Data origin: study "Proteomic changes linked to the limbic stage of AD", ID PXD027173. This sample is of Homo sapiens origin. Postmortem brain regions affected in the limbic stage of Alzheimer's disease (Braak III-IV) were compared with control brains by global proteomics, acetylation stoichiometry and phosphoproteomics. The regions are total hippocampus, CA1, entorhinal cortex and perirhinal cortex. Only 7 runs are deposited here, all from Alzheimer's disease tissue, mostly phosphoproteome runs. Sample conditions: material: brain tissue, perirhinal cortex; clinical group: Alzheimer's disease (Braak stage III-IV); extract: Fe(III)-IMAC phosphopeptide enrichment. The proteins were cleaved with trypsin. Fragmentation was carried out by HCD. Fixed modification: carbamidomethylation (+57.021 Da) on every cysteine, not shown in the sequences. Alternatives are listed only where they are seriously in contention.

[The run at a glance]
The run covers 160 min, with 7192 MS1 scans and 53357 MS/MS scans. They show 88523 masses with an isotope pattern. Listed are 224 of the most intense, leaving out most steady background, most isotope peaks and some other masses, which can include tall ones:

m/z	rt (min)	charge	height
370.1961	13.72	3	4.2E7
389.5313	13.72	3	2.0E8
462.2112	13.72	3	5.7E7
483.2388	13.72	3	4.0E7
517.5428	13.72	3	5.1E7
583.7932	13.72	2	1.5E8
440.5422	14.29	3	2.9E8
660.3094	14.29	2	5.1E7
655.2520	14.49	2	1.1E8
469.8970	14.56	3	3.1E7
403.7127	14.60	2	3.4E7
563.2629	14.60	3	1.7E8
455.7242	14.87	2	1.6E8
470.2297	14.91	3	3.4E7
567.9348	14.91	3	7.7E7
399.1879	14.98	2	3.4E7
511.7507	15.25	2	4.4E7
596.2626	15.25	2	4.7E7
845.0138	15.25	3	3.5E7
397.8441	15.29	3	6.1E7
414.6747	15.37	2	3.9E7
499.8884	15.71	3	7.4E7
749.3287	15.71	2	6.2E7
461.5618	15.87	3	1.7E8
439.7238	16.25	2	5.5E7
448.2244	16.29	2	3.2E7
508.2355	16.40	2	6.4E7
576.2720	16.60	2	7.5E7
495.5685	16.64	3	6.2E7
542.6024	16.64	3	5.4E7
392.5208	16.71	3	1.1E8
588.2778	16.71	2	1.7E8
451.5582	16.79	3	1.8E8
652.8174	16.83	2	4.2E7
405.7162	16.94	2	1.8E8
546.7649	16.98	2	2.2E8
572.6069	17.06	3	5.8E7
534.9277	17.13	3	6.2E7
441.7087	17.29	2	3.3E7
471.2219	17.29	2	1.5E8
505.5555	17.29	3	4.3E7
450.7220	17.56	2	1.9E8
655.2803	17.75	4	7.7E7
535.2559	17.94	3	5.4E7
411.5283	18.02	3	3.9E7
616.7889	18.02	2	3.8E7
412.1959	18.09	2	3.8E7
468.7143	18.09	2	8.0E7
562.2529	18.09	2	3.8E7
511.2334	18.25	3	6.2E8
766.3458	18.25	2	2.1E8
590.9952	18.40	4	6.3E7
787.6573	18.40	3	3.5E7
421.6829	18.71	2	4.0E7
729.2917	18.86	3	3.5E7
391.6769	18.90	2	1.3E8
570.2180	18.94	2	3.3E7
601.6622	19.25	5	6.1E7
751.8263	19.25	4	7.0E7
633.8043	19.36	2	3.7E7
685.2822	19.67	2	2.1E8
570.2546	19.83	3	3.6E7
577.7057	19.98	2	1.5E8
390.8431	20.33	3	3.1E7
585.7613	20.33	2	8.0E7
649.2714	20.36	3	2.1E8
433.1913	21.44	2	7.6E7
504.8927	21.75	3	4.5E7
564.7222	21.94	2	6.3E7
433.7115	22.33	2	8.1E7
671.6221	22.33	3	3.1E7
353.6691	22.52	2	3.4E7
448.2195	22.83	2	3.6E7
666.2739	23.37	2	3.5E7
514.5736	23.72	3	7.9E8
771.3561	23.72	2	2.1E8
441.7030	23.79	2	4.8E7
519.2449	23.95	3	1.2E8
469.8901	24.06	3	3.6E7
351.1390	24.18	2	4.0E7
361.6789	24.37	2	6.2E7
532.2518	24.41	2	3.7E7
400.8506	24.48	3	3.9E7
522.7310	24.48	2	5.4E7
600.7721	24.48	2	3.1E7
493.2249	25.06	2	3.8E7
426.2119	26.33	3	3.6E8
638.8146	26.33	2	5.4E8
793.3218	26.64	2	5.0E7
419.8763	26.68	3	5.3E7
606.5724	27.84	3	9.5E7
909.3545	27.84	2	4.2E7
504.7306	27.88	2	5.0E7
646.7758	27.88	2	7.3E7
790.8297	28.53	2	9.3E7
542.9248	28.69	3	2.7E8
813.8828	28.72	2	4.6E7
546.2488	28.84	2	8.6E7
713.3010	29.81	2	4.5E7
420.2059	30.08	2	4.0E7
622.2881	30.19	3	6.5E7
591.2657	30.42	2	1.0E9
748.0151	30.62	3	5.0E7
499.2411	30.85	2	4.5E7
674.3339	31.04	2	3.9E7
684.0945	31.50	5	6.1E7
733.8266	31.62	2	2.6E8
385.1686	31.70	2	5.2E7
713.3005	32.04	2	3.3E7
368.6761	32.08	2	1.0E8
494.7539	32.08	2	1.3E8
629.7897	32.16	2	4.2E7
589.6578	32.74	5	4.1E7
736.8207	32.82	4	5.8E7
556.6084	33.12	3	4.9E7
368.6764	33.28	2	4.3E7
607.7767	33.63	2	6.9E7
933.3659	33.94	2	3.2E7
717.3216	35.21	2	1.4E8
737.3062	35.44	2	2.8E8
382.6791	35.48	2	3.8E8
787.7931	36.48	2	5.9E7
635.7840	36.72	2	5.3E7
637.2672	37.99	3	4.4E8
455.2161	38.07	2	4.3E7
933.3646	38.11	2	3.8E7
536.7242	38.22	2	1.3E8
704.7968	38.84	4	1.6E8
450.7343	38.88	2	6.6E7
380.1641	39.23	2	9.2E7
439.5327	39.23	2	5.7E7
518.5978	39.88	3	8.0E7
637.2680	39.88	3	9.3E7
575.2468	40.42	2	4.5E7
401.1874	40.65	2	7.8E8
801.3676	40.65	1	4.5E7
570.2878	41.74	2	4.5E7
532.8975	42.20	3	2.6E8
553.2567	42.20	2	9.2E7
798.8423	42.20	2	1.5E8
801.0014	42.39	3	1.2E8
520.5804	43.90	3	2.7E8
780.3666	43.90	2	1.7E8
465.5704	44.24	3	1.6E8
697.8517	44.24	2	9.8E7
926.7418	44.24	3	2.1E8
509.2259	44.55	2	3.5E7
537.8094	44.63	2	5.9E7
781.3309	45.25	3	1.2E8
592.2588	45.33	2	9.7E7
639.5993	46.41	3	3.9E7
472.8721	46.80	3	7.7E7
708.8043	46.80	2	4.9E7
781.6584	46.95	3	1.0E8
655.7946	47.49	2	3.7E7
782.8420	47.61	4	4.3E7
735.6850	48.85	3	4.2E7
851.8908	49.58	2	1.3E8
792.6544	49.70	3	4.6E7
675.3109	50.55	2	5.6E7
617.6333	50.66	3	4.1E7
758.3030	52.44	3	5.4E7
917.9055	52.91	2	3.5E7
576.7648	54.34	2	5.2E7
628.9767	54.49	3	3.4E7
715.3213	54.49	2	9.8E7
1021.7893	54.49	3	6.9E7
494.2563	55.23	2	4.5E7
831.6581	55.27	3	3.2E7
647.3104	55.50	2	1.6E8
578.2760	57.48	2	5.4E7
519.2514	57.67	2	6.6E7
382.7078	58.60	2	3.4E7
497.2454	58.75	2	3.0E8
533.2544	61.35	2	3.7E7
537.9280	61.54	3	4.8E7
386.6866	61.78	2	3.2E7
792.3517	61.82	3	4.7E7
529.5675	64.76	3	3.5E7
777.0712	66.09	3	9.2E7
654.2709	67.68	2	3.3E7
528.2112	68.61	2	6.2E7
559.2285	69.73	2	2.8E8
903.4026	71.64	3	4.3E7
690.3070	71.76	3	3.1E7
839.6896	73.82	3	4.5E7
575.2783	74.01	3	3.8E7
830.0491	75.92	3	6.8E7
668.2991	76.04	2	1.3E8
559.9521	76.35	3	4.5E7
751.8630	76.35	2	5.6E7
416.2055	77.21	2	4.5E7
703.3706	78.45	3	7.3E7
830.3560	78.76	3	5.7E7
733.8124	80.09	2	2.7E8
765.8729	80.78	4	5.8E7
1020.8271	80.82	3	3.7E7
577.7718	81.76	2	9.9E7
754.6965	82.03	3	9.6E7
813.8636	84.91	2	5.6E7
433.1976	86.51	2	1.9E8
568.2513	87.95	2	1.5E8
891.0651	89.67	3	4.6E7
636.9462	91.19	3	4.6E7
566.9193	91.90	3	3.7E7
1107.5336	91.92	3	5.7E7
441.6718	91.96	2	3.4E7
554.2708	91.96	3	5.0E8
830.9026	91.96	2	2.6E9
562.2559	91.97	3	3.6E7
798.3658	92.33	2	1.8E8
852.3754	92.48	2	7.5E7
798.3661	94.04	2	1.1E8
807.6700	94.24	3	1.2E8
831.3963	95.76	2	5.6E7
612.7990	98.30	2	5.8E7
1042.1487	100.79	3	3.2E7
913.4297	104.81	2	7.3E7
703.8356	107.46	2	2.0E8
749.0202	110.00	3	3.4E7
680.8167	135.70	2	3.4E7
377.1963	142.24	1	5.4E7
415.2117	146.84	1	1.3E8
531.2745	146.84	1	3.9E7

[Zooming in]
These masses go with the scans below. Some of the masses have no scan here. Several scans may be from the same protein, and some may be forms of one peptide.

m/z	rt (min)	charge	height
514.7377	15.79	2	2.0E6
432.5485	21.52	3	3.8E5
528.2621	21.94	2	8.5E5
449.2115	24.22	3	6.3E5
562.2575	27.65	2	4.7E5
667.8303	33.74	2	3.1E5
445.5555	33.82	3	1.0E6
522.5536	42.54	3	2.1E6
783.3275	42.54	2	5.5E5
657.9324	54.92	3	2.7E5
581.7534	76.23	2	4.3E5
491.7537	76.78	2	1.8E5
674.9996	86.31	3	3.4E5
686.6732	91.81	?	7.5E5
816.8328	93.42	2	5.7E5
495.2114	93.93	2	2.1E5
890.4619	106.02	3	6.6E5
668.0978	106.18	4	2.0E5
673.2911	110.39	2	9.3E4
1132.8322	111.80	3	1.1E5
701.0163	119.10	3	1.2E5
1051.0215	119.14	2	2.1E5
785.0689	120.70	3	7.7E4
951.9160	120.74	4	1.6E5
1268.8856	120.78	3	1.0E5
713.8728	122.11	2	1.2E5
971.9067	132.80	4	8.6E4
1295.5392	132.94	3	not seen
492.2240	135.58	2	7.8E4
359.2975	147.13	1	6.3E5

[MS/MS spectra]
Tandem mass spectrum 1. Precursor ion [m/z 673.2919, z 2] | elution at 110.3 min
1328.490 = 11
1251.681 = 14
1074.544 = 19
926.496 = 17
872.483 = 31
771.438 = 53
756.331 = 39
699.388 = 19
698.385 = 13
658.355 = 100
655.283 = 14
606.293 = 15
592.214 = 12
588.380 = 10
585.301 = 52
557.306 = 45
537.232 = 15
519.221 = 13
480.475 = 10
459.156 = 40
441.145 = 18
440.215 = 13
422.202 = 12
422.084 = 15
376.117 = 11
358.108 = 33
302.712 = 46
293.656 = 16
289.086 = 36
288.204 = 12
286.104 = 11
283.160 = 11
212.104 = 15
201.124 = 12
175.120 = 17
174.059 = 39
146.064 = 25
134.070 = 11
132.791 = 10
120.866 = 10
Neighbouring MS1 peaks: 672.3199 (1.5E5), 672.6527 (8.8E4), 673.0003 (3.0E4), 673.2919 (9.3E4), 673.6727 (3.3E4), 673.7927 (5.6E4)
Peak annotations: y1 +R at 175.120, y2 +I at 288.204, y5 +AS[Phospho]E at 655.283, y6 +T at 756.331, b1 +[Acetyl]-M at 174.059, b2 +D at 289.086, b3 +S at 376.117, y5-98 at 557.306, y6-98 at 658.355, y7-98 at 771.438, y8-98 at 872.483, y10-98 at 1074.544, b3-18 at 358.108, b4-18 at 459.156, a1 at 146.064
Proposed peptide: [Acetyl]-MDSTLTAS[Phospho]EIR
Estimated probability: 99%
Other candidates: none

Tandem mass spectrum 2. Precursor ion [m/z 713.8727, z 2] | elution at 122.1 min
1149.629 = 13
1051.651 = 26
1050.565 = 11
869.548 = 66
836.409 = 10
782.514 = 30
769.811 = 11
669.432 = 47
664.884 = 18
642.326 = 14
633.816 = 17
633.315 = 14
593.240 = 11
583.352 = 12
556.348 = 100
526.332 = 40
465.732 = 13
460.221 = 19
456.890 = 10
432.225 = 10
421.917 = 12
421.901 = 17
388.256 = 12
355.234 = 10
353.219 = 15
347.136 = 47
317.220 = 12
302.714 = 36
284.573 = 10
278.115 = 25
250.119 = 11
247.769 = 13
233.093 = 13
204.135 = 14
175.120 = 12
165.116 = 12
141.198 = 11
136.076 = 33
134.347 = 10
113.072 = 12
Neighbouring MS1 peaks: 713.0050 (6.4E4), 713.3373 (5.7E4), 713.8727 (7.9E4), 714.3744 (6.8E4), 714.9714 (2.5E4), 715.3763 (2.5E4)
Peak annotations: y2 +GK at 204.135, y3 +L at 317.220, y4 +A at 388.256, y6 +PA at 556.348, y7 +L at 669.432, y8 +I at 782.514, y9 +S at 869.548, y11 +S[Phospho]L at 1149.629, b2 +YN at 278.115, y11-98 at 1051.651, y11-98^2+ at 526.332, y12-98^2+ at 583.352, b3-98 at 347.136, b4-98 at 460.221, a2 at 250.119, precursor-98^2+ at 664.884, int(LPAA) at 353.219, imm. Y at 136.076
Proposed peptide: YNS[Phospho]LSILPAALGK
Estimated probability: 99%
Other candidates: none

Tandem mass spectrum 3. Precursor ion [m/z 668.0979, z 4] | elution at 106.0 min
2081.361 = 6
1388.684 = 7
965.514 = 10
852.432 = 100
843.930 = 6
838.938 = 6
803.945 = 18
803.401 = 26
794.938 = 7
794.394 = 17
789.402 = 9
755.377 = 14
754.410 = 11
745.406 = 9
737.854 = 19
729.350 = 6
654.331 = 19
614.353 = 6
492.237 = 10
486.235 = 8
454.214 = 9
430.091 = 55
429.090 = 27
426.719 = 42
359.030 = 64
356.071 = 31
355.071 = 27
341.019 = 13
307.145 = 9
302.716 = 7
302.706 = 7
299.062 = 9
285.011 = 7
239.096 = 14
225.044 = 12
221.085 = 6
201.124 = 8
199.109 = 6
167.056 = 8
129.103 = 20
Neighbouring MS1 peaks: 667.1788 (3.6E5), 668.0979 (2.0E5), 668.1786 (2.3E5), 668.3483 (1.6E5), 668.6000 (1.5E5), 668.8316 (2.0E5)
Peak annotations: y2 +CK at 307.145, y3 +F at 454.214, y5 +SL at 654.331, y6 +T at 755.377, y7 +P at 852.432, y7^2+ at 426.719, y8 +I at 965.514, b6 at 614.353, b15^2+ at 803.401, y1-18 at 129.103, b4-17^2+ at 199.109, b14-18^2+ at 737.854, b15-98^2+ at 754.410, b15-18^2+ at 794.394, b16-98^2+ at 803.945, b16-18^2+ at 843.930, int(SL) at 201.124
Proposed peptide: STKPSLS[Phospho]PSKPQSSLVIPTSLFCK
Estimated probability: 65%
Other candidates: STKPSLSPS[Phospho]KPQSSLVIPTSLFCK (10%); STKPSLSPSKPQS[Phospho]SLVIPTSLFCK (10%); something else (15%)

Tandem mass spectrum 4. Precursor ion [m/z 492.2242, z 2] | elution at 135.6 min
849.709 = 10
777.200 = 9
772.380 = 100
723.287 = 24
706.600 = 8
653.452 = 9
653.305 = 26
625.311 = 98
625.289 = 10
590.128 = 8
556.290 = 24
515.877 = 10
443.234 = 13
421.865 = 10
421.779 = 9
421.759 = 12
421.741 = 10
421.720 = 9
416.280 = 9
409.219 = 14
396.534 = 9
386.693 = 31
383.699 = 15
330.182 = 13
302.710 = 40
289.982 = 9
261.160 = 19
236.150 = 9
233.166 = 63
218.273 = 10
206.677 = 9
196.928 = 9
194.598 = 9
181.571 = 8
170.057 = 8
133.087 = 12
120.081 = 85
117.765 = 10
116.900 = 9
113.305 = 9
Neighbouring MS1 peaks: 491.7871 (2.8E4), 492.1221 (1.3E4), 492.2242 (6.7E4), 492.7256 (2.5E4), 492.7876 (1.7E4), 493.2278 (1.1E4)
Peak annotations: y3 +FSR at 409.219, y4 +F at 556.290, y5 +S[Phospho] at 723.287, b2 +LF at 261.160, y5-98 at 625.311, y6-98 at 772.380, y6-98^2+ at 386.693, b3-98 at 330.182, a2 at 233.166, precursor-98^2+ at 443.234, imm. F at 120.081
Proposed peptide: LFS[Phospho]FFSR
Estimated probability: 99%
Other candidates: none

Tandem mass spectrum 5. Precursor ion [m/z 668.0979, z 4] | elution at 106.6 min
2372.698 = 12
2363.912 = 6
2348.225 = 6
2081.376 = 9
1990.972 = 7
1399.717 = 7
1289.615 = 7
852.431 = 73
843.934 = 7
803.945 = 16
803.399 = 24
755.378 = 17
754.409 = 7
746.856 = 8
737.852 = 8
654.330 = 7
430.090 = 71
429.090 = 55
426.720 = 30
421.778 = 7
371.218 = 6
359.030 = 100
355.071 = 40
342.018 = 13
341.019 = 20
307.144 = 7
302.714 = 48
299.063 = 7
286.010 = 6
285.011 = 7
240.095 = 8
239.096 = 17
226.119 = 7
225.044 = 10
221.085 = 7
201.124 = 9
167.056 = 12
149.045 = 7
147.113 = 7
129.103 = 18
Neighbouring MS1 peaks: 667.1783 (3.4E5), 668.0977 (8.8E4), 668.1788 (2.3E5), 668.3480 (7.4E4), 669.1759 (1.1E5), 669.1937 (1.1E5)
Peak annotations: y1 +K at 147.113, y2 +C at 307.144, y5 +SLF at 654.330, y6 +T at 755.378, y7 +P at 852.431, y7^2+ at 426.720, b14^2+ at 746.856, b15^2+ +L at 803.399, y1-18 at 129.103, b14-18^2+ at 737.852, b15-98^2+ at 754.409, b16-98^2+ at 803.945, b16-18^2+ at 843.934
Proposed peptide: STKPSLS[Phospho]PSKPQSSLVIPTSLFCK
Estimated probability: 55%
Other candidates: STKPS[Phospho]LSPSKPQSSLVIPTSLFCK (15%); STKPSLSPS[Phospho]KPQSSLVIPTSLFCK (5%); S[Phospho]TKPSLSPSKPQSSLVIPTSLFCK (5%); something else (20%)

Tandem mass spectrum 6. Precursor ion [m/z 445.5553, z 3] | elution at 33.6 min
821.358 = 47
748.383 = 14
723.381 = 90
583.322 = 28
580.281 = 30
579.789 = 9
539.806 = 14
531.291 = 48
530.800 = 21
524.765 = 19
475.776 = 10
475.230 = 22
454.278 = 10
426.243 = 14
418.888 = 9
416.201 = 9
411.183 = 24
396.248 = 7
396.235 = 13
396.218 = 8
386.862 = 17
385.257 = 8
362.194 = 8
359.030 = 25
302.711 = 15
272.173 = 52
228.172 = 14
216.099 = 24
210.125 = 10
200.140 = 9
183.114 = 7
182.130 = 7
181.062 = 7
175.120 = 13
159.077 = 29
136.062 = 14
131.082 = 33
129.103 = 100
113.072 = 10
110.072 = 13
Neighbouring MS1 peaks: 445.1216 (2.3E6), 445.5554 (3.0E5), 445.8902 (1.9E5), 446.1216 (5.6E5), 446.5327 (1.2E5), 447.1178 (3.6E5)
Peak annotations: y1 +R at 175.120, y2 +P at 272.173, y3 +L at 385.257, y7 at 821.358, y7^2+ at 411.183, y8^2+ +K at 475.230, y9^2+ +V at 524.765, b2 +AS at 159.077, y4-98 at 454.278, y7-98 at 723.381, y7-98^2+ at 362.194, y8-98^2+ at 426.243, y9-98^2+ at 475.776, y10-98^2+ at 539.806, y10-18^2+ at 579.789, y10-17^2+ at 580.281, y11-98^2+ at 583.322, a2 at 131.082, int(SQ) at 216.099, int(VK) at 228.172
Proposed peptide: ASQVKPGDS[Phospho]LPR
Estimated probability: 99%
Other candidates: none

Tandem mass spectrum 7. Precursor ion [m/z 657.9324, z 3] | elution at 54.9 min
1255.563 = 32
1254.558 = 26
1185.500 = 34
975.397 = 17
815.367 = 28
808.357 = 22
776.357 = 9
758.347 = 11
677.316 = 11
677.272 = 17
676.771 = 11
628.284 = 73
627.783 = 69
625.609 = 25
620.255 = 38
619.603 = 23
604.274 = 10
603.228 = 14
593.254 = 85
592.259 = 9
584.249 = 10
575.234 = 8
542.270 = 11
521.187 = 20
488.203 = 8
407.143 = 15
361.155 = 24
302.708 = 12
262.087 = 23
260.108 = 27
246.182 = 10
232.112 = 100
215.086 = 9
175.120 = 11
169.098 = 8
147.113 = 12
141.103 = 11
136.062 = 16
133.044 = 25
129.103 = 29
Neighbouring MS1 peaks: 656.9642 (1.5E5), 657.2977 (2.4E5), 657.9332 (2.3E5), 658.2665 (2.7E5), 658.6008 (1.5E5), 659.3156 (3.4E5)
Peak annotations: y1 +R at 175.120, y4 +HTE at 542.270, y6 +TD at 758.347, y7 +G at 815.367, y8 +C at 975.397, y8^2+ at 488.203, y11^2+ +PS[Phospho]L at 676.771, b2 +CV at 260.108, b3 +M[Oxidation] at 407.143, b4 +N at 521.187, b5 +V at 620.255, y11-98 at 1254.558, y11-98^2+ at 627.783, y12-98^2+ at 677.316, b5-17 at 603.228, a1 at 133.044, a2 at 232.112, a5 at 592.259, int(M[Oxidation]N) at 262.087, int(VM[Oxidation]N) at 361.155, y11-98^2+ isotope at 628.284, y11^2+ isotope at 677.272, y11-98 isotope at 1255.563
Proposed peptide: CVM[Oxidation]NVPS[Phospho]LCGTDHTER
Estimated probability: 99%
Other candidates: none

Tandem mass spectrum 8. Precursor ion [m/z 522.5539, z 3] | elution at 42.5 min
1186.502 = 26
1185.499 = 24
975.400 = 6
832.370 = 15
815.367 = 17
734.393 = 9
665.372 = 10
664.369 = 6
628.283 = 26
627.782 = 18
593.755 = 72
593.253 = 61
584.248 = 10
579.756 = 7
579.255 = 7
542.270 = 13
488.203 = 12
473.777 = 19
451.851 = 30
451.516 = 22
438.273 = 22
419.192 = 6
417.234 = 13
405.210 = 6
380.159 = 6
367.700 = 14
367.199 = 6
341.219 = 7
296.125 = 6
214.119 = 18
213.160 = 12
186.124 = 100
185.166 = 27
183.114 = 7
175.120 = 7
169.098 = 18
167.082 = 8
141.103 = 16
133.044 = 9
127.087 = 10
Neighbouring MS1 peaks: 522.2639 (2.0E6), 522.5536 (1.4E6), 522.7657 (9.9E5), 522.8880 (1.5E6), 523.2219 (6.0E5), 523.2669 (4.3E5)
Relative to scan 7, the neutral mass is about 406.14 Da lighter. The peaks in common include that scan's y1, y4, y7, y8 and y8^2+. Moved by the same mass: scan 7's b5 to 214.119 (b2 here).
Peak annotations: y1 +R at 175.120, y3 +TE at 405.210, y4 +H at 542.270, y7 +GTD at 815.367, y8 +C at 975.400, y8^2+ at 488.203, y11^3+ +PS[Phospho]L at 451.516, b2 +NV at 214.119, y10-98^2+ at 579.255, y11-98^2+ at 627.782, a2 at 186.124, imm. C(cam) at 133.044, y11^3+ isotope at 451.851, y10-98^2+ isotope at 579.756, y11-98^2+ isotope at 628.283
Proposed peptide: NVPS[Phospho]LCGTDHTER
Estimated probability: 99%
Other candidates: none

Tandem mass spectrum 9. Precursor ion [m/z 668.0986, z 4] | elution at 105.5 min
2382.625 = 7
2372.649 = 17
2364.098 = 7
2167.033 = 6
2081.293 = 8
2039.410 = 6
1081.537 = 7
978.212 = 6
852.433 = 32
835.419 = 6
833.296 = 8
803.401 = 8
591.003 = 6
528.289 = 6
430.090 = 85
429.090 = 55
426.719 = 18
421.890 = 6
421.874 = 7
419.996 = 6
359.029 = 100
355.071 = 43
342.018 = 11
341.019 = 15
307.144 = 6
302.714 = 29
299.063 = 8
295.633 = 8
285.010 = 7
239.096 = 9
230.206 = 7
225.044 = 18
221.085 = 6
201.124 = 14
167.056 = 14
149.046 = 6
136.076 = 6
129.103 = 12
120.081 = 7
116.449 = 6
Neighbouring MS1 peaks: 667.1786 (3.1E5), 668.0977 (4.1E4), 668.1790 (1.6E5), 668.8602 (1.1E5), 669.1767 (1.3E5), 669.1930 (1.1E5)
Peak annotations: y2 +CK at 307.144, y7 at 852.433, y7^2+ at 426.719, b15^2+ at 803.401, y1-18 at 129.103, imm. F at 120.081
Proposed peptide: STKPSLS[Phospho]PSKPQSSLVIPTSLFCK
Estimated probability: 30%
Other candidates: S[Phospho]TKPSLSPSKPQSSLVIPTSLFCK (10%); STKPS[Phospho]LSPSKPQSSLVIPTSLFCK (5%); something else (55%)

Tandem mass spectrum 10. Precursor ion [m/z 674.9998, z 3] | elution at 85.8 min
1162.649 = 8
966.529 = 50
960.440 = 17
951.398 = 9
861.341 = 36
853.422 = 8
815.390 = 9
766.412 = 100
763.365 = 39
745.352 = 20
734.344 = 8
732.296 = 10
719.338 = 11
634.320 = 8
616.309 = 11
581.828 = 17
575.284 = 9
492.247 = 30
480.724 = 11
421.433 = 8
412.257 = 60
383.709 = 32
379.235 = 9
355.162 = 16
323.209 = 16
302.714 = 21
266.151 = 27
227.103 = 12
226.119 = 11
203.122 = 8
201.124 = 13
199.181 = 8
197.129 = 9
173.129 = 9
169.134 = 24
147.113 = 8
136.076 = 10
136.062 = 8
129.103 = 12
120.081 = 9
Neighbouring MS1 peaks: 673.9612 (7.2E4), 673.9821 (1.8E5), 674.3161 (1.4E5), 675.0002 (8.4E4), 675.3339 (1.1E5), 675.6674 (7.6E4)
Peak annotations: y4 at 412.257, y7 +PQE at 766.412, y7^2+ at 383.709, y9 +SL at 966.529, y11 +PV at 1162.649, y11^2+ at 581.828, b7 at 732.296, b8 +E at 861.341, y2-17 at 201.124, b7-98 at 634.320, b8-98 at 763.365, int(PV-28) at 169.134, int(PV) at 197.129, int(PQ) at 226.119, int(EP) at 227.103, int(PPA) at 266.151, int(PPK) at 323.209, int(PQE) at 355.162, int(PPPAE) at 492.247
Proposed peptide: S[Phospho]TTPPPAEPVSLPQEPPKA
Estimated probability: 40%
Other candidates: STT[Phospho]PPPAEPVSLPQEPPKA (35%); ST[Phospho]TPPPAEPVSLPQEPPKA (15%)

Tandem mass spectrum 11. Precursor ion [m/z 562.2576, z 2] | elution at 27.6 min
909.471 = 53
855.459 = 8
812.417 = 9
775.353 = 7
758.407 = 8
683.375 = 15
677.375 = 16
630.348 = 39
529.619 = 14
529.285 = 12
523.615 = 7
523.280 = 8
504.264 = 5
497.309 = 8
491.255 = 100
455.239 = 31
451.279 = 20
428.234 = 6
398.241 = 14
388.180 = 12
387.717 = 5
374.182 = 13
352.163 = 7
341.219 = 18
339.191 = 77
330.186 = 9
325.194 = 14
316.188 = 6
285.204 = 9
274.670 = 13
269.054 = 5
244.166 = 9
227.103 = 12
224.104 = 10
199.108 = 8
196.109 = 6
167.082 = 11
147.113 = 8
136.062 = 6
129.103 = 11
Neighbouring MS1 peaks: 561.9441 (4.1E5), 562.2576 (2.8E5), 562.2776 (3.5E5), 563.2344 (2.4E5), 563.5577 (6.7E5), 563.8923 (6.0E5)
Peak annotations: y1 +K at 147.113, y6 at 630.348, y7 +Q at 758.407, y8 +P at 855.459, y8^2+ at 428.234, b2 +TS[Phospho] at 269.054, y1-18 at 129.103
Proposed peptide: TS[Phospho]PQPESGIK
Estimated probability: 70%
Other candidates: T[Phospho]SPQPESGIK (20%)

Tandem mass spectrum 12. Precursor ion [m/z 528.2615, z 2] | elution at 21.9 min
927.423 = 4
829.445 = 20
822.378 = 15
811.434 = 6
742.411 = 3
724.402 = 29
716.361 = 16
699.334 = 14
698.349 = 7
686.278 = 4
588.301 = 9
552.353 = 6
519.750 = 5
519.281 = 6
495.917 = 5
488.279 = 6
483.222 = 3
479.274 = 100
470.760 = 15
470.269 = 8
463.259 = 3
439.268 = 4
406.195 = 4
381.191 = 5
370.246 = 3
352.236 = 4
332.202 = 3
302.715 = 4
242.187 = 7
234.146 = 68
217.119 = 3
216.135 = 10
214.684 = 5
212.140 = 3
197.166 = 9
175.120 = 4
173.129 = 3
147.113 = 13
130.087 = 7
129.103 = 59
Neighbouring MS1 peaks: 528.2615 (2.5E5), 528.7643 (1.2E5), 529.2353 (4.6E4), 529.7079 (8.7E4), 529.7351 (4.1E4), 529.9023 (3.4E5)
Peak annotations: y1 +K at 147.113, y2 +S at 234.146, y4 +GD at 406.195, y5 +L at 519.281, y6 +S[Phospho] at 686.278, y8 +IQ at 927.423, b2 +KI at 242.187, b3 +Q at 370.246, b7 at 822.378, y1-18 at 129.103, y1-17 at 130.087, y2-18 at 216.135, y2-17 at 217.119, y6-98 at 588.301, y7-98 at 716.361, y8-98 at 829.445, b3-18 at 352.236, b4-98 at 439.268, b5-98 at 552.353, b7-98 at 724.402, b8-98 at 811.434, precursor-98^2+ at 479.274, precursor-17^2+ at 519.750
Proposed peptide: KIQS[Phospho]LGDSK
Estimated probability: 99%
Other candidates: none

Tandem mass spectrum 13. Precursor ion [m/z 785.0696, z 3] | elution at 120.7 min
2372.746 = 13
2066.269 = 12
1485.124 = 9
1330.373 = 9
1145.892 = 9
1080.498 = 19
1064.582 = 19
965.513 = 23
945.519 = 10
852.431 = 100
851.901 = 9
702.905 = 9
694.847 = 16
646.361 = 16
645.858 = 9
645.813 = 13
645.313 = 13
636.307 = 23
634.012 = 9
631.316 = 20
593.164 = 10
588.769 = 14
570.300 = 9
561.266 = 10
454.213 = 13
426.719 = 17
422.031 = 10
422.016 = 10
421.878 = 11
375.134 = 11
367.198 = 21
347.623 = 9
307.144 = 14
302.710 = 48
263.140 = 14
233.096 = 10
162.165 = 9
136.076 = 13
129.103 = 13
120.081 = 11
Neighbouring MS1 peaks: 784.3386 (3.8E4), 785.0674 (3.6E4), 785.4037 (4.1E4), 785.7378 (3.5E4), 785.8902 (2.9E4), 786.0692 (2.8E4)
Peak annotations: y2 +CK at 307.144, y3 +F at 454.213, y7 at 852.431, y7^2+ at 426.719, y8 +I at 965.513, y9 +V at 1064.582, b11^2+ at 588.769, b12^2+ +L at 645.313, b13^2+ +V at 694.847, y1-18 at 129.103, b4-98 at 367.198, b13-98^2+ at 645.858, imm. F at 120.081, b12^2+ isotope at 645.813
Proposed peptide: PSLS[Phospho]PSKPQSSLVIPTSLFCK
Estimated probability: 65%
Other candidates: PS[Phospho]LSPSKPQSSLVIPTSLFCK (10%); PSLSPSKPQS[Phospho]SLVIPTSLFCK (5%); something else (20%)

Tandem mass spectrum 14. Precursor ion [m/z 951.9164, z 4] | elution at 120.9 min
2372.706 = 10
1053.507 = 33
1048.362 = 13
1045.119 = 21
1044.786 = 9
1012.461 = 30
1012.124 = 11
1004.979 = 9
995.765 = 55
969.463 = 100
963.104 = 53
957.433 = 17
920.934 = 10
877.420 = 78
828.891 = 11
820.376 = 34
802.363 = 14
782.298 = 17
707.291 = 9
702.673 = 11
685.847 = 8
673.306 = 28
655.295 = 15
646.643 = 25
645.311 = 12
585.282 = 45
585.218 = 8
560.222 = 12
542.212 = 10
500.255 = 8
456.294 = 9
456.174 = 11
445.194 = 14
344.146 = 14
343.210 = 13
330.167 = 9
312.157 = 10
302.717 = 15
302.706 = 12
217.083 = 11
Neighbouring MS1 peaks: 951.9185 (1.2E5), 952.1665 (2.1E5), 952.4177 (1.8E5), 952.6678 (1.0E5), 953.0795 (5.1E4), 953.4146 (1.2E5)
Peak annotations: y3 +PAR at 343.210, y4 +I at 456.294, y9^2+ at 500.255, y13^2+ at 685.847, y17^2+ at 828.891, y18^2+ +P at 877.420, y18^3+ at 585.282, y19^2+ +S at 920.934, y20^2+ +P at 969.463, y20^3+ at 646.643, y21^2+ +A at 1004.979, y22^2+ +P at 1053.507, y22^3+ at 702.673, y29^3+ at 995.765, y30^3+ +F at 1044.786, b2 +DT at 217.083, b3 +L at 330.167, b4 +D at 445.194, b5 +D at 560.222, b6 +L at 673.306, b7 +F at 820.376, b3-18 at 312.157, b5-18 at 542.212, b6-18 at 655.295, b7-18 at 802.363, a6 at 645.311, int(LDD) at 344.146, int(PNED) at 456.174, int(PNEDE) at 585.218, y30^3+ isotope at 1045.119
Proposed peptide: DTLDDLFPNEDEQS[Phospho]PAPSPGGGDVSGQHGGYEIPAR
Estimated probability: 90%
Other candidates: none

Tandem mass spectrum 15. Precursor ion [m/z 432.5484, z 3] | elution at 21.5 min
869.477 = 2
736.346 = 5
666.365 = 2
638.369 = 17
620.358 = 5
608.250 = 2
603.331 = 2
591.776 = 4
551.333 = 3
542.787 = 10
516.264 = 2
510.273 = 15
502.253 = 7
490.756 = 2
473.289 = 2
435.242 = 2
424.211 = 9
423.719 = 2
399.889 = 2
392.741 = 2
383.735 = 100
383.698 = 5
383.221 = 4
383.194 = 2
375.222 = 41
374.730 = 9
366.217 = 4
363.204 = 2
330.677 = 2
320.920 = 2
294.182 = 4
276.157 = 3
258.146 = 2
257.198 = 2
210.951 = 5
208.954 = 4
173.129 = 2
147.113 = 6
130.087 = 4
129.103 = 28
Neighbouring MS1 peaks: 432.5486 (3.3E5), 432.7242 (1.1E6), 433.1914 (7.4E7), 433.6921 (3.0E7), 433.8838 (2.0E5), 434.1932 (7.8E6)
Peak annotations: y1 +K at 147.113, y2 +E at 276.157, y4 +PE at 502.253, y10^2+ at 591.776, y1-18 at 129.103, y1-17 at 130.087, y2-18 at 258.146, y8-98 at 869.477, y8-98^2+ at 435.242, y10-98^2+ at 542.787, a2 at 173.129, precursor-98^3+ at 399.889
Proposed peptide: ISQGT[Phospho]KVPEEK
Estimated probability: 75%
Other candidates: IS[Phospho]QGTKVPEEK (15%)

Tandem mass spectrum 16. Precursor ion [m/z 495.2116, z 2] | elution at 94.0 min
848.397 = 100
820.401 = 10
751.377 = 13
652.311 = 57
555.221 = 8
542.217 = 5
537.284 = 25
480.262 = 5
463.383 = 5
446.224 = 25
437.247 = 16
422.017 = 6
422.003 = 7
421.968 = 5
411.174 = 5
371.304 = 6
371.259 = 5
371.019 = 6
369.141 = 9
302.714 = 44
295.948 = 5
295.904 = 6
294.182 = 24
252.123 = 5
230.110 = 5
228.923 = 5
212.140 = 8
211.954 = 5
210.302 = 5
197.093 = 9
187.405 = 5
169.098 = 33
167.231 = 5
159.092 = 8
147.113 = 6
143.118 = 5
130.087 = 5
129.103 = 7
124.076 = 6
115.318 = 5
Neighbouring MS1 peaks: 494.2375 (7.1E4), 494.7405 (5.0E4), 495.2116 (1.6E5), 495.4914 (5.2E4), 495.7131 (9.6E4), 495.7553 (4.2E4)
Peak annotations: y1 +K at 147.113, y2 +F at 294.182, y3 +W at 480.262, y4 +G at 537.284, y5 +D at 652.311, y6 +V at 751.377, y1-18 at 129.103, y1-17 at 130.087, y7-98 at 820.401, precursor-98^2+ at 446.224, imm. W at 159.092
Proposed peptide: AS[Phospho]VDGWFK
Estimated probability: 99%
Other candidates: none

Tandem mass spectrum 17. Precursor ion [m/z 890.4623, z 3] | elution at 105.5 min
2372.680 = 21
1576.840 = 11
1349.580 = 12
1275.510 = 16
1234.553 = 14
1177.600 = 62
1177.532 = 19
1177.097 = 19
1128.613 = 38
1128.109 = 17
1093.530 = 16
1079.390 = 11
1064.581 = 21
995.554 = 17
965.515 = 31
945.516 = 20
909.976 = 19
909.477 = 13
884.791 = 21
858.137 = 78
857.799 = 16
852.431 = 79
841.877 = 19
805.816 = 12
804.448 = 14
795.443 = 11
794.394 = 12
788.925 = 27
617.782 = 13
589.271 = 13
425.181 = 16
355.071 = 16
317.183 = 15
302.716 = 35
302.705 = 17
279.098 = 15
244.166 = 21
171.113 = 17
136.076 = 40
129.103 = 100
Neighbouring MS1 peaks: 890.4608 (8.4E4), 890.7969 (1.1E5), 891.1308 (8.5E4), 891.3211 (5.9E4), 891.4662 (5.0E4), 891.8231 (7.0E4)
Peak annotations: y7 at 852.431, y8 +I at 965.515, y9 +V at 1064.581, y14 at 1576.840, y14^2+ at 788.925, y21^2+ at 1177.097, b3 +STK at 317.183, b10 at 1093.530, b17^2+ at 909.477, y1-18 at 129.103, y21-98^2+ at 1128.109, b10-98 at 995.554, b15-18^2+ at 794.394, precursor-98^3+ at 857.799, precursor-17^3+ at 884.791, b17^2+ isotope at 909.976, y21-98^2+ isotope at 1128.613
Proposed peptide: STKPSLS[Phospho]PSKPQSSLVIPTSLFCK
Estimated probability: 40%
Other candidates: STKPS[Phospho]LSPSKPQSSLVIPTSLFCK (10%); STKPSLSPS[Phospho]KPQSSLVIPTSLFCK (10%); something else (40%)

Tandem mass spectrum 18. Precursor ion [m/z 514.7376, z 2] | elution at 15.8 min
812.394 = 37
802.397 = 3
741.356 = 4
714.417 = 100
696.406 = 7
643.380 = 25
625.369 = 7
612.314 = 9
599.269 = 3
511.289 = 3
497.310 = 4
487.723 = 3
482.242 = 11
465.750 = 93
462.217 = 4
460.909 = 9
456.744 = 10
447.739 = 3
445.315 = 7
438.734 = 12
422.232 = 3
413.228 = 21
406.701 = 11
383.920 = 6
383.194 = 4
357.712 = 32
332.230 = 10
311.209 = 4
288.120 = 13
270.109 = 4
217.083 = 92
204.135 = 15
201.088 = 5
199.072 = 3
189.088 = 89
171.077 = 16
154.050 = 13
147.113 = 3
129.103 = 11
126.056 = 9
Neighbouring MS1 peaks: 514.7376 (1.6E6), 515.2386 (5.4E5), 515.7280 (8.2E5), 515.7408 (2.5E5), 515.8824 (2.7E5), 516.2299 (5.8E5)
Peak annotations: y1 +K at 147.113, y2 +G at 204.135, y3 +K at 332.230, y4 +L at 445.315, y5 +S[Phospho] at 612.314, y6 +E at 741.356, y7 +A at 812.394, y7^2+ at 406.701, b2 +SE at 217.083, b3 +A at 288.120, y1-18 at 129.103, y6-98 at 643.380, y7-98 at 714.417, y7-98^2+ at 357.712, y8-98^2+ at 422.232, y8-18^2+ at 462.217, b2-18 at 199.072, b3-18 at 270.109, b6-98 at 599.269, a2 at 189.088, precursor-98^2+ at 465.750, int(EA) at 201.088
Proposed peptide: SEAES[Phospho]LKGK
Estimated probability: 99%
Other candidates: none

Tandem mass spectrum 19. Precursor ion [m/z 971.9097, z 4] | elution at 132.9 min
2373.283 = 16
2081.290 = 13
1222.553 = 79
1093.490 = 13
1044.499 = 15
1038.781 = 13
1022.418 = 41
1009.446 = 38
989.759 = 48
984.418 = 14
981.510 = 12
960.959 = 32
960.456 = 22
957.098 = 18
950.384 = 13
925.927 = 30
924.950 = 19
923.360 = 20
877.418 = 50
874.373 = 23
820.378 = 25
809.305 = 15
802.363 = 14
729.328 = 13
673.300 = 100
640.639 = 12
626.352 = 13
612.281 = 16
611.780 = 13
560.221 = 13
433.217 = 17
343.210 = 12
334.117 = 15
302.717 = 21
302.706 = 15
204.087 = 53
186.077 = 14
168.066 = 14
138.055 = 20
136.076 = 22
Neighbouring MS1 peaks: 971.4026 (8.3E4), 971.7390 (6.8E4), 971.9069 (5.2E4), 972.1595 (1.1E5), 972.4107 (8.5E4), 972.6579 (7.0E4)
Compared with scan 14, the neutral mass is about 79.97 Da heavier. Shared peaks include that scan's b5, b6, b7, y3 and y18^2+. Moved by the same mass, divided by the ion's charge: scan 14's y20^2+ to 1009.446, y22^2+ to 1093.490, y22^3+ to 729.328, y29^3+ to 1022.418.
Peak annotations: y3 +PAR at 343.210, y18^2+ at 877.418, y20^2+ +PS[Phospho] at 1009.446, y22^2+ +PA at 1093.490, y22^3+ at 729.328, y29^3+ at 1022.418, b5 at 560.221, b6 +L at 673.300, b7 +F at 820.378, y20-98^2+ at 960.456, y22-98^2+ at 1044.499, b7-18 at 802.363, imm. Y at 136.076, y20-98^2+ isotope at 960.959
Proposed peptide: DTLDDLFPNEDEQS[Phospho]PAPS[Phospho]PGGGDVSGQHGGYEIPAR
Estimated probability: 60%
Other candidates: something else (40%)

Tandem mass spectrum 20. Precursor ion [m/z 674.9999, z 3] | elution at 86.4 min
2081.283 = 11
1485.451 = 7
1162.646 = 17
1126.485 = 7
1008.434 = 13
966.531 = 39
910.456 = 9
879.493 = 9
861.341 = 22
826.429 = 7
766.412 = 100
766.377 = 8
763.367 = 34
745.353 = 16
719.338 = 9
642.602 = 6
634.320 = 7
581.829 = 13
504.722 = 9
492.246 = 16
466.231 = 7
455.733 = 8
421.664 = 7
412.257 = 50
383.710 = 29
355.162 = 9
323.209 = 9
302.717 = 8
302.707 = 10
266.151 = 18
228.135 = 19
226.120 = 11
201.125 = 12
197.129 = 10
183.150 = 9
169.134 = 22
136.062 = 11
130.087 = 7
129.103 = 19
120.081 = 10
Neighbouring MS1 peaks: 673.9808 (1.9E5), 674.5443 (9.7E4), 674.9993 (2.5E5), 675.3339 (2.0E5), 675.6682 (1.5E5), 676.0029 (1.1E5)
Peak annotations: y4 at 412.257, y7 +PQE at 766.412, y7^2+ at 383.710, y8 +L at 879.493, y9 +S at 966.531, y11 +PV at 1162.646, y11^2+ at 581.829, b8 at 861.341, y2-17 at 201.125, b5-98 at 466.231, b7-98 at 634.320, b8-98 at 763.367, b11-18 at 1126.485, int(PV-28) at 169.134, int(PV) at 197.129, int(PQ) at 226.120, int(PPA) at 266.151, int(PPK) at 323.209, int(PQE) at 355.162, int(PPPAE) at 492.246
Proposed peptide: STT[Phospho]PPPAEPVSLPQEPPKA
Estimated probability: 40%
Other candidates: S[Phospho]TTPPPAEPVSLPQEPPKA (30%); ST[Phospho]TPPPAEPVSLPQEPPKA (15%)

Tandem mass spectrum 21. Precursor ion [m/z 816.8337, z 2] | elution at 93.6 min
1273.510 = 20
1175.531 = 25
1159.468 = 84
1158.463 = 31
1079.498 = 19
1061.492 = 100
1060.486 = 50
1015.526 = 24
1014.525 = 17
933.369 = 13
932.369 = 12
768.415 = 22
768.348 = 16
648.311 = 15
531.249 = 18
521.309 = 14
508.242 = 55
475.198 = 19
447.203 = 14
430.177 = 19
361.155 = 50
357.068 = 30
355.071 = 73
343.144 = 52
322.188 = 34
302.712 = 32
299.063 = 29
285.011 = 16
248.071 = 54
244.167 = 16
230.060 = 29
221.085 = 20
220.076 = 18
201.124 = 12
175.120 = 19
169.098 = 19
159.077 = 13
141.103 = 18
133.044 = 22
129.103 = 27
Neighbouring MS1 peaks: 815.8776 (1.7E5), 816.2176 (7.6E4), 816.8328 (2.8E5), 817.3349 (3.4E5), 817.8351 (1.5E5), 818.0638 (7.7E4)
Peak annotations: y1 +R at 175.120, y2 +F at 322.188, y6 at 932.369, y8 +PE at 1158.463, b2 +CS at 248.071, b3 +L at 361.155, b4 +N at 475.198, y5-98 at 648.311, y8-98 at 1060.486, b2-18 at 230.060, b3-18 at 343.144, a1 at 133.044, a2 at 220.076, a4 at 447.203, int(EWN) at 430.177, y6 isotope at 933.369
Proposed peptide: CSLNPEWNET[Phospho]FR
Estimated probability: 99%
Other candidates: none

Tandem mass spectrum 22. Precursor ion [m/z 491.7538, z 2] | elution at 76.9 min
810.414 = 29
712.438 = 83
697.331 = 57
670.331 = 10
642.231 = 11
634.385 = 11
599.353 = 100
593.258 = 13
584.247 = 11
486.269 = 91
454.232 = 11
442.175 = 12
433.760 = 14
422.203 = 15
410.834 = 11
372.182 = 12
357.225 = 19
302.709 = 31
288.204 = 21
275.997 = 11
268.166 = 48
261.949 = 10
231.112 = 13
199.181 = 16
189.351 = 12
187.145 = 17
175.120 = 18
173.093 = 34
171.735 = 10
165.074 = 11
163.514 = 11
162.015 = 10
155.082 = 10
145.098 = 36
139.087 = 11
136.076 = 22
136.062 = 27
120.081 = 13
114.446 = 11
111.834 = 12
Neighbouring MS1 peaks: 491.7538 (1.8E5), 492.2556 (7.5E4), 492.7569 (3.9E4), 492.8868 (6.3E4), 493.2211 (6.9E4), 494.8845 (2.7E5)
Peak annotations: y1 +R at 175.120, y2 +I at 288.204, y4 +ES[Phospho] at 584.247, y5 +L at 697.331, y6 +L at 810.414, b2 +AT at 173.093, y3-98 at 357.225, y4-98 at 486.269, y5-98 at 599.353, y6-98 at 712.438, b2-18 at 155.082, b3-18 at 268.166, a2 at 145.098
Proposed peptide: ATLLES[Phospho]IR
Estimated probability: 99%
Other candidates: none

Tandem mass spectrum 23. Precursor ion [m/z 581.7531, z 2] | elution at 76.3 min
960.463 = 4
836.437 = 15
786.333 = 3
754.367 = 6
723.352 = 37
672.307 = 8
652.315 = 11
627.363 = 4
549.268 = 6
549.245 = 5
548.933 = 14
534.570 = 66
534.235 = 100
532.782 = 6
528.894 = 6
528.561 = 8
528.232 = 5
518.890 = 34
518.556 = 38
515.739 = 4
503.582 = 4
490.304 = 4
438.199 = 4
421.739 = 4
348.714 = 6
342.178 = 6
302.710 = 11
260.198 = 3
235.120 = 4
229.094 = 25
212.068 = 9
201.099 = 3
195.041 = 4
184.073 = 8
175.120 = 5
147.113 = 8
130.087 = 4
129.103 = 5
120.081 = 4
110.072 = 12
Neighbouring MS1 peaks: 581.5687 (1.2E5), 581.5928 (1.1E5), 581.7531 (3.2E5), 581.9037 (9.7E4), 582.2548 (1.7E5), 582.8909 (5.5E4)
Peak annotations: y1 +K at 147.113, y2 +L at 260.198, b2 +NN at 229.094, b3 +L at 342.178, y1-18 at 129.103, y1-17 at 130.087, y5-98 at 652.315, y6-98 at 723.352, y7-98 at 836.437, b2-17 at 212.068, a2 at 201.099
Proposed peptide: NNLAS[Phospho]CYLK
Estimated probability: 99%
Other candidates: none

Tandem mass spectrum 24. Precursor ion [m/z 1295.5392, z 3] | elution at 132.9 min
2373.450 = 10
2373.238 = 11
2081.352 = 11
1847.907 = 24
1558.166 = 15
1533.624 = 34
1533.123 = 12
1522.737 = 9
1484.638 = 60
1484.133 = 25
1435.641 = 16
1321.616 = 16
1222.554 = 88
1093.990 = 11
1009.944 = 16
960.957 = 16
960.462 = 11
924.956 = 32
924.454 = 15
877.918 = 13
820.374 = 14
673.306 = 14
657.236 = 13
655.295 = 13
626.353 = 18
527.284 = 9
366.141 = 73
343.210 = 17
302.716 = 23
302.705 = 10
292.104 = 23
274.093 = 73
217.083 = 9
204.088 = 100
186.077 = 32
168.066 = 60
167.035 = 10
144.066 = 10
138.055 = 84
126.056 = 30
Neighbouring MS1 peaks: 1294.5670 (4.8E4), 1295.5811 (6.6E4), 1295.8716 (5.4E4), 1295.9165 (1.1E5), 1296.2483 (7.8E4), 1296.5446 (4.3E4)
Peak annotations: y3 +PAR at 343.210, y29^2+ at 1533.123, b2 +DT at 217.083, b6 at 673.306, b7 +F at 820.374, y20-98^2+ at 960.462, y29-98^2+ at 1484.133, b6-18 at 655.295, y20-98^2+ isotope at 960.957, y29-98^2+ isotope at 1484.638, y29^2+ isotope at 1533.624
Proposed peptide: DTLDDLFPNEDEQS[Phospho]PAPS[Phospho]PGGGDVSGQHGGYEIPAR
Estimated probability: 40%
Other candidates: DTLDDLFPNEDEQS[Phospho]PAPSPGGGDVS[Phospho]GQHGGYEIPAR (15%); something else (45%)

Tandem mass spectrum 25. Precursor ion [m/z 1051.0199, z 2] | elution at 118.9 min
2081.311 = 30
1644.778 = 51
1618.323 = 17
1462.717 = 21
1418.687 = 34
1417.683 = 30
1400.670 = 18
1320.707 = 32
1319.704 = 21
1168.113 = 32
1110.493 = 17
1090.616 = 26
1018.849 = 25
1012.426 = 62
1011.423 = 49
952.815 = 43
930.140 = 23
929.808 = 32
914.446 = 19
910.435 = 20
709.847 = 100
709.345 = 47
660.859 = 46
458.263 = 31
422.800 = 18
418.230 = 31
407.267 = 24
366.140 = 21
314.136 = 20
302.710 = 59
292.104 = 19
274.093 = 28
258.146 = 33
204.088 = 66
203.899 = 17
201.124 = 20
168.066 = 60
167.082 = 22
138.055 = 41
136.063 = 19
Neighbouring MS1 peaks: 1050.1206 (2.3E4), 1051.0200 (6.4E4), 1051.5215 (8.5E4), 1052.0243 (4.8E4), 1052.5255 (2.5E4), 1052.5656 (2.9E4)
Peak annotations: y4 at 418.230, y9 at 1011.423, y10 +V at 1110.493, y13 +PPL at 1417.683, y13^2+ at 709.345, b2 +SI at 201.124, b3 +G at 258.146, b5 +IS at 458.263, b11 at 1090.616, y13-98 at 1319.704, int(SPE) at 314.136, int(PPLV) at 407.267, y9 isotope at 1012.426, y13-98 isotope at 1320.707, y13 isotope at 1418.687
Proposed peptide: SIGISPEPPLVPTPMS[Phospho]PSSK
Estimated probability: 75%
Other candidates: SIGISPEPPLVPT[Phospho]PMSPSSK (10%)

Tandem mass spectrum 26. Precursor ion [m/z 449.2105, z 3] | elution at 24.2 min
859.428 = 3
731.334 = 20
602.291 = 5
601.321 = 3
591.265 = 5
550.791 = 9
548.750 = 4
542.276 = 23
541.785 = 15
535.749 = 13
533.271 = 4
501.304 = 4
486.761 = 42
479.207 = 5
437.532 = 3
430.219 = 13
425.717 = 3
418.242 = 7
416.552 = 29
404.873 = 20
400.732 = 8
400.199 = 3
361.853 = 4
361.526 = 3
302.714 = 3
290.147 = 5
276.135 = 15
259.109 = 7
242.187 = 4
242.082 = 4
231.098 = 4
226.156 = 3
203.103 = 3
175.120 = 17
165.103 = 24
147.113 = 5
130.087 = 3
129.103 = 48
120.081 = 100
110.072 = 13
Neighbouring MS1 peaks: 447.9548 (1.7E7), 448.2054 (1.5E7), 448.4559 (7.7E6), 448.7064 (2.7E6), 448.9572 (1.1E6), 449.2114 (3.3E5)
Peak annotations: y1 +R at 175.120, y2 +D at 290.147, y3 +K at 418.242, y4 +D at 533.271, y7^2+ +KES[Phospho] at 479.207, y8^2+ +L at 535.749, b2 +FQ at 276.135, y5-98 at 602.291, y6-98 at 731.334, y7-98 at 859.428, y7-98^2+ at 430.219, y8-98^2+ at 486.761, y9-98^2+ at 550.791, y9-17^2+ at 591.265, b2-17 at 259.109, precursor-98^3+ at 416.552, int(LK) at 242.187, imm. F at 120.081
Proposed peptide: FQLKES[Phospho]DKDR
Estimated probability: 99%
Other candidates: none

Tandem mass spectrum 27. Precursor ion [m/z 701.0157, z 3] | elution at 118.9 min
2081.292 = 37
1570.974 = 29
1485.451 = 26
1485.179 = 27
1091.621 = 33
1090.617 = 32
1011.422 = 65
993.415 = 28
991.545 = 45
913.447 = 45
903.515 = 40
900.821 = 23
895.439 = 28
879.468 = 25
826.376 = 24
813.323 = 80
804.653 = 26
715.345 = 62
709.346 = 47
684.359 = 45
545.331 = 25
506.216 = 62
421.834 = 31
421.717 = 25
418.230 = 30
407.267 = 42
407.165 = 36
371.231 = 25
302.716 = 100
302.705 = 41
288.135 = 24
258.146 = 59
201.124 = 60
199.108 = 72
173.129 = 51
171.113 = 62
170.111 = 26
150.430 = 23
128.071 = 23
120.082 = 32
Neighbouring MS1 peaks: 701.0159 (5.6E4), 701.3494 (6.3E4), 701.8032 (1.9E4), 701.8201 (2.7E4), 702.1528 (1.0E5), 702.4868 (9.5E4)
Peak annotations: y4 at 418.230, y7 +PMS[Phospho] at 813.323, y7^2+ at 407.165, y9 +PT at 1011.422, y9^2+ at 506.216, y13^2+ at 709.346, b2 +SI at 201.124, b3 +G at 258.146, b4 +I at 371.231, b7 +SPE at 684.359, b10 +PPL at 991.545, b11 +V at 1090.617, y7-98 at 715.345, y9-98 at 913.447, y9-18 at 993.415, a2 at 173.129, int(IG) at 171.113, int(PT) at 199.108, int(PPLV) at 407.267, b11 isotope at 1091.621
Proposed peptide: SIGISPEPPLVPTPMS[Phospho]PSSK
Estimated probability: 85%
Other candidates: something else (15%)

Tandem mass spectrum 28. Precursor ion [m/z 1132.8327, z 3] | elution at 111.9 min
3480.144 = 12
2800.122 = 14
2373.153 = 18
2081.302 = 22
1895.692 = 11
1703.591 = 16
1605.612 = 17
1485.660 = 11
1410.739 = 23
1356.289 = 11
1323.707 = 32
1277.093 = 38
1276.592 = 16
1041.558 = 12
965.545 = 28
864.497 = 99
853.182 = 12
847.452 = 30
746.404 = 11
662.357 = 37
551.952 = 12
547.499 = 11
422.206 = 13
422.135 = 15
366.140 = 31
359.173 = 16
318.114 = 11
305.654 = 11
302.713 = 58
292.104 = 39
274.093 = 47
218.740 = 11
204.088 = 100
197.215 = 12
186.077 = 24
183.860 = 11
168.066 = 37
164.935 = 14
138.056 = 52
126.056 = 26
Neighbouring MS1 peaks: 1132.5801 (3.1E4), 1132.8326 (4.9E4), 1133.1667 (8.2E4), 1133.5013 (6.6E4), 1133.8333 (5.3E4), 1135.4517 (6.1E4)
Peak annotations: y8 at 864.497, y9 +T at 965.545, y12 +PNF at 1323.707, y12^2+ at 662.357, y13 +S at 1410.739, y16^2+ +PSV at 847.452, y23^2+ at 1276.592, b15 at 1703.591, y14-18^2+ at 746.404, b15-98 at 1605.612, int(PNF) at 359.173, y23^2+ isotope at 1277.093
Proposed peptide: GEGSSS[Phospho]FLSETCHEDPSVSPNFTPPNPQALK
Estimated probability: 20%
Other candidates: GEGSS[Phospho]SFLSETCHEDPSVSPNFTPPNPQALK (20%); GEGS[Phospho]SSFLSETCHEDPSVSPNFTPPNPQALK (20%); something else (40%)

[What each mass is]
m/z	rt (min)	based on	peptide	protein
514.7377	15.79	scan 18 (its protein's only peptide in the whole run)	SEAES[Phospho]LKGK	GNB5 (rests on one peptide)
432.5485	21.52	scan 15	ISQGT[Phospho]KVPEEK (site uncertain)	PRKCB
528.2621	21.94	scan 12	KIQS[Phospho]LGDSK	AARS1
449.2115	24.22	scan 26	FQLKES[Phospho]DKDR	PRKCB
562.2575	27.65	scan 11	TS[Phospho]PQPESGIK (site uncertain)	RILPL1
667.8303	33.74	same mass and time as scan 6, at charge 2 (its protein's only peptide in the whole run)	ASQVKPGDS[Phospho]LPR	ADRA2A (rests on one peptide)
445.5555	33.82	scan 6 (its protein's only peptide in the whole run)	ASQVKPGDS[Phospho]LPR	ADRA2A (rests on one peptide)
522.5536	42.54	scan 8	NVPS[Phospho]LCGTDHTER	PRKCB
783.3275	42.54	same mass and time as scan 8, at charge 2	NVPS[Phospho]LCGTDHTER	PRKCB
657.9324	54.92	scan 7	CVM[Oxidation]NVPS[Phospho]LCGTDHTER	PRKCB
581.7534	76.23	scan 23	NNLAS[Phospho]CYLK	KLC2 (or a close relative)
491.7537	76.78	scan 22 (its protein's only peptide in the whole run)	ATLLES[Phospho]IR	WASH2P (or a close relative) (rests on one peptide)
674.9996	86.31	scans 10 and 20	STT[Phospho]PPPAEPVSLPQEPPKA (site uncertain)	G3BP2
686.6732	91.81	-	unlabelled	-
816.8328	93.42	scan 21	CSLNPEWNET[Phospho]FR	PRKCB
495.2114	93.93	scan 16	AS[Phospho]VDGWFK	PRKCB
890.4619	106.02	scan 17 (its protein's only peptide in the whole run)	STKPSLS[Phospho]PSKPQSSLVIPTSLFCK (only a guess)	GUCY1A1, if the peptide is right (rests on one peptide)
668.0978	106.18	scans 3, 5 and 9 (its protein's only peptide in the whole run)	STKPSLS[Phospho]PSKPQSSLVIPTSLFCK (site uncertain)	GUCY1A1 (rests on one peptide)
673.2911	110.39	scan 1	[Acetyl]-MDSTLTAS[Phospho]EIR	AARS1
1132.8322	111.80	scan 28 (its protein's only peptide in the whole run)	GEGSSS[Phospho]FLSETCHEDPSVSPNFTPPNPQALK (only a guess)	PLCB1, if the peptide is right (rests on one peptide)
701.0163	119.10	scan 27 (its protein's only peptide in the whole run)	SIGISPEPPLVPTPMS[Phospho]PSSK	DYNC1I1 (or a close relative) (rests on one peptide)
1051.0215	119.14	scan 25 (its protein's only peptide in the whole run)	SIGISPEPPLVPTPMS[Phospho]PSSK (site uncertain)	DYNC1I1 (or a close relative) (rests on one peptide)
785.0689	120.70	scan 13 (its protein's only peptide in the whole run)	PSLS[Phospho]PSKPQSSLVIPTSLFCK (site uncertain)	GUCY1A1 (rests on one peptide)
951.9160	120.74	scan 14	DTLDDLFPNEDEQS[Phospho]PAPSPGGGDVSGQHGGYEIPAR	KLC2
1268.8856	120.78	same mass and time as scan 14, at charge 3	DTLDDLFPNEDEQS[Phospho]PAPSPGGGDVSGQHGGYEIPAR	KLC2
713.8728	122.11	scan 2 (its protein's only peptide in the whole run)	YNS[Phospho]LSILPAALGK	PRXL2B (rests on one peptide)
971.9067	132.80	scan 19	DTLDDLFPNEDEQS[Phospho]PAPS[Phospho]PGGGDVSGQHGGYEIPAR (uncertain)	KLC2, if the peptide is right
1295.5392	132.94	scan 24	DTLDDLFPNEDEQS[Phospho]PAPS[Phospho]PGGGDVSGQHGGYEIPAR (only a guess)	KLC2, if the peptide is right
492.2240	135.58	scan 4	LFS[Phospho]FFSR	RILPL1
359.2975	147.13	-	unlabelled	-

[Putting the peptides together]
- Scans 1 and 12: 2 peptides of Alanine--tRNA ligase, cytoplasmic (AARS1, P49588). These scans cover residues 1-11 and 396-404 of its 968 residues.
- Scans 3, 5 and 13: 2 peptides of Guanylate cyclase soluble subunit alpha-1 (GUCY1A1, Q02108). These scans cover residues 261-284 of its 690 residues. Scans 9 and 17 may belong here too.
- Scans 4 and 11: 2 peptides of RILP-like protein 1 (RILPL1, Q5EBL4). These scans cover residues 345-354 and 356-362 of its 403 residues.
- Scans 7, 8, 15, 16, 21 and 26: 6 peptides of Protein kinase C beta type (PRKCB, P05771). These scans cover residues 143-158, 217-238, 269-276 and 310-320 of its 671 residues.
- Scans 14 and 23: 2 peptides of Kinesin light chain 2 (KLC2, Q9H0B6). These scans cover residues 162-197 and 370-378 of its 622 residues. 1 of the peptides could also come from a close relative. Scans 19 and 24 may belong here too.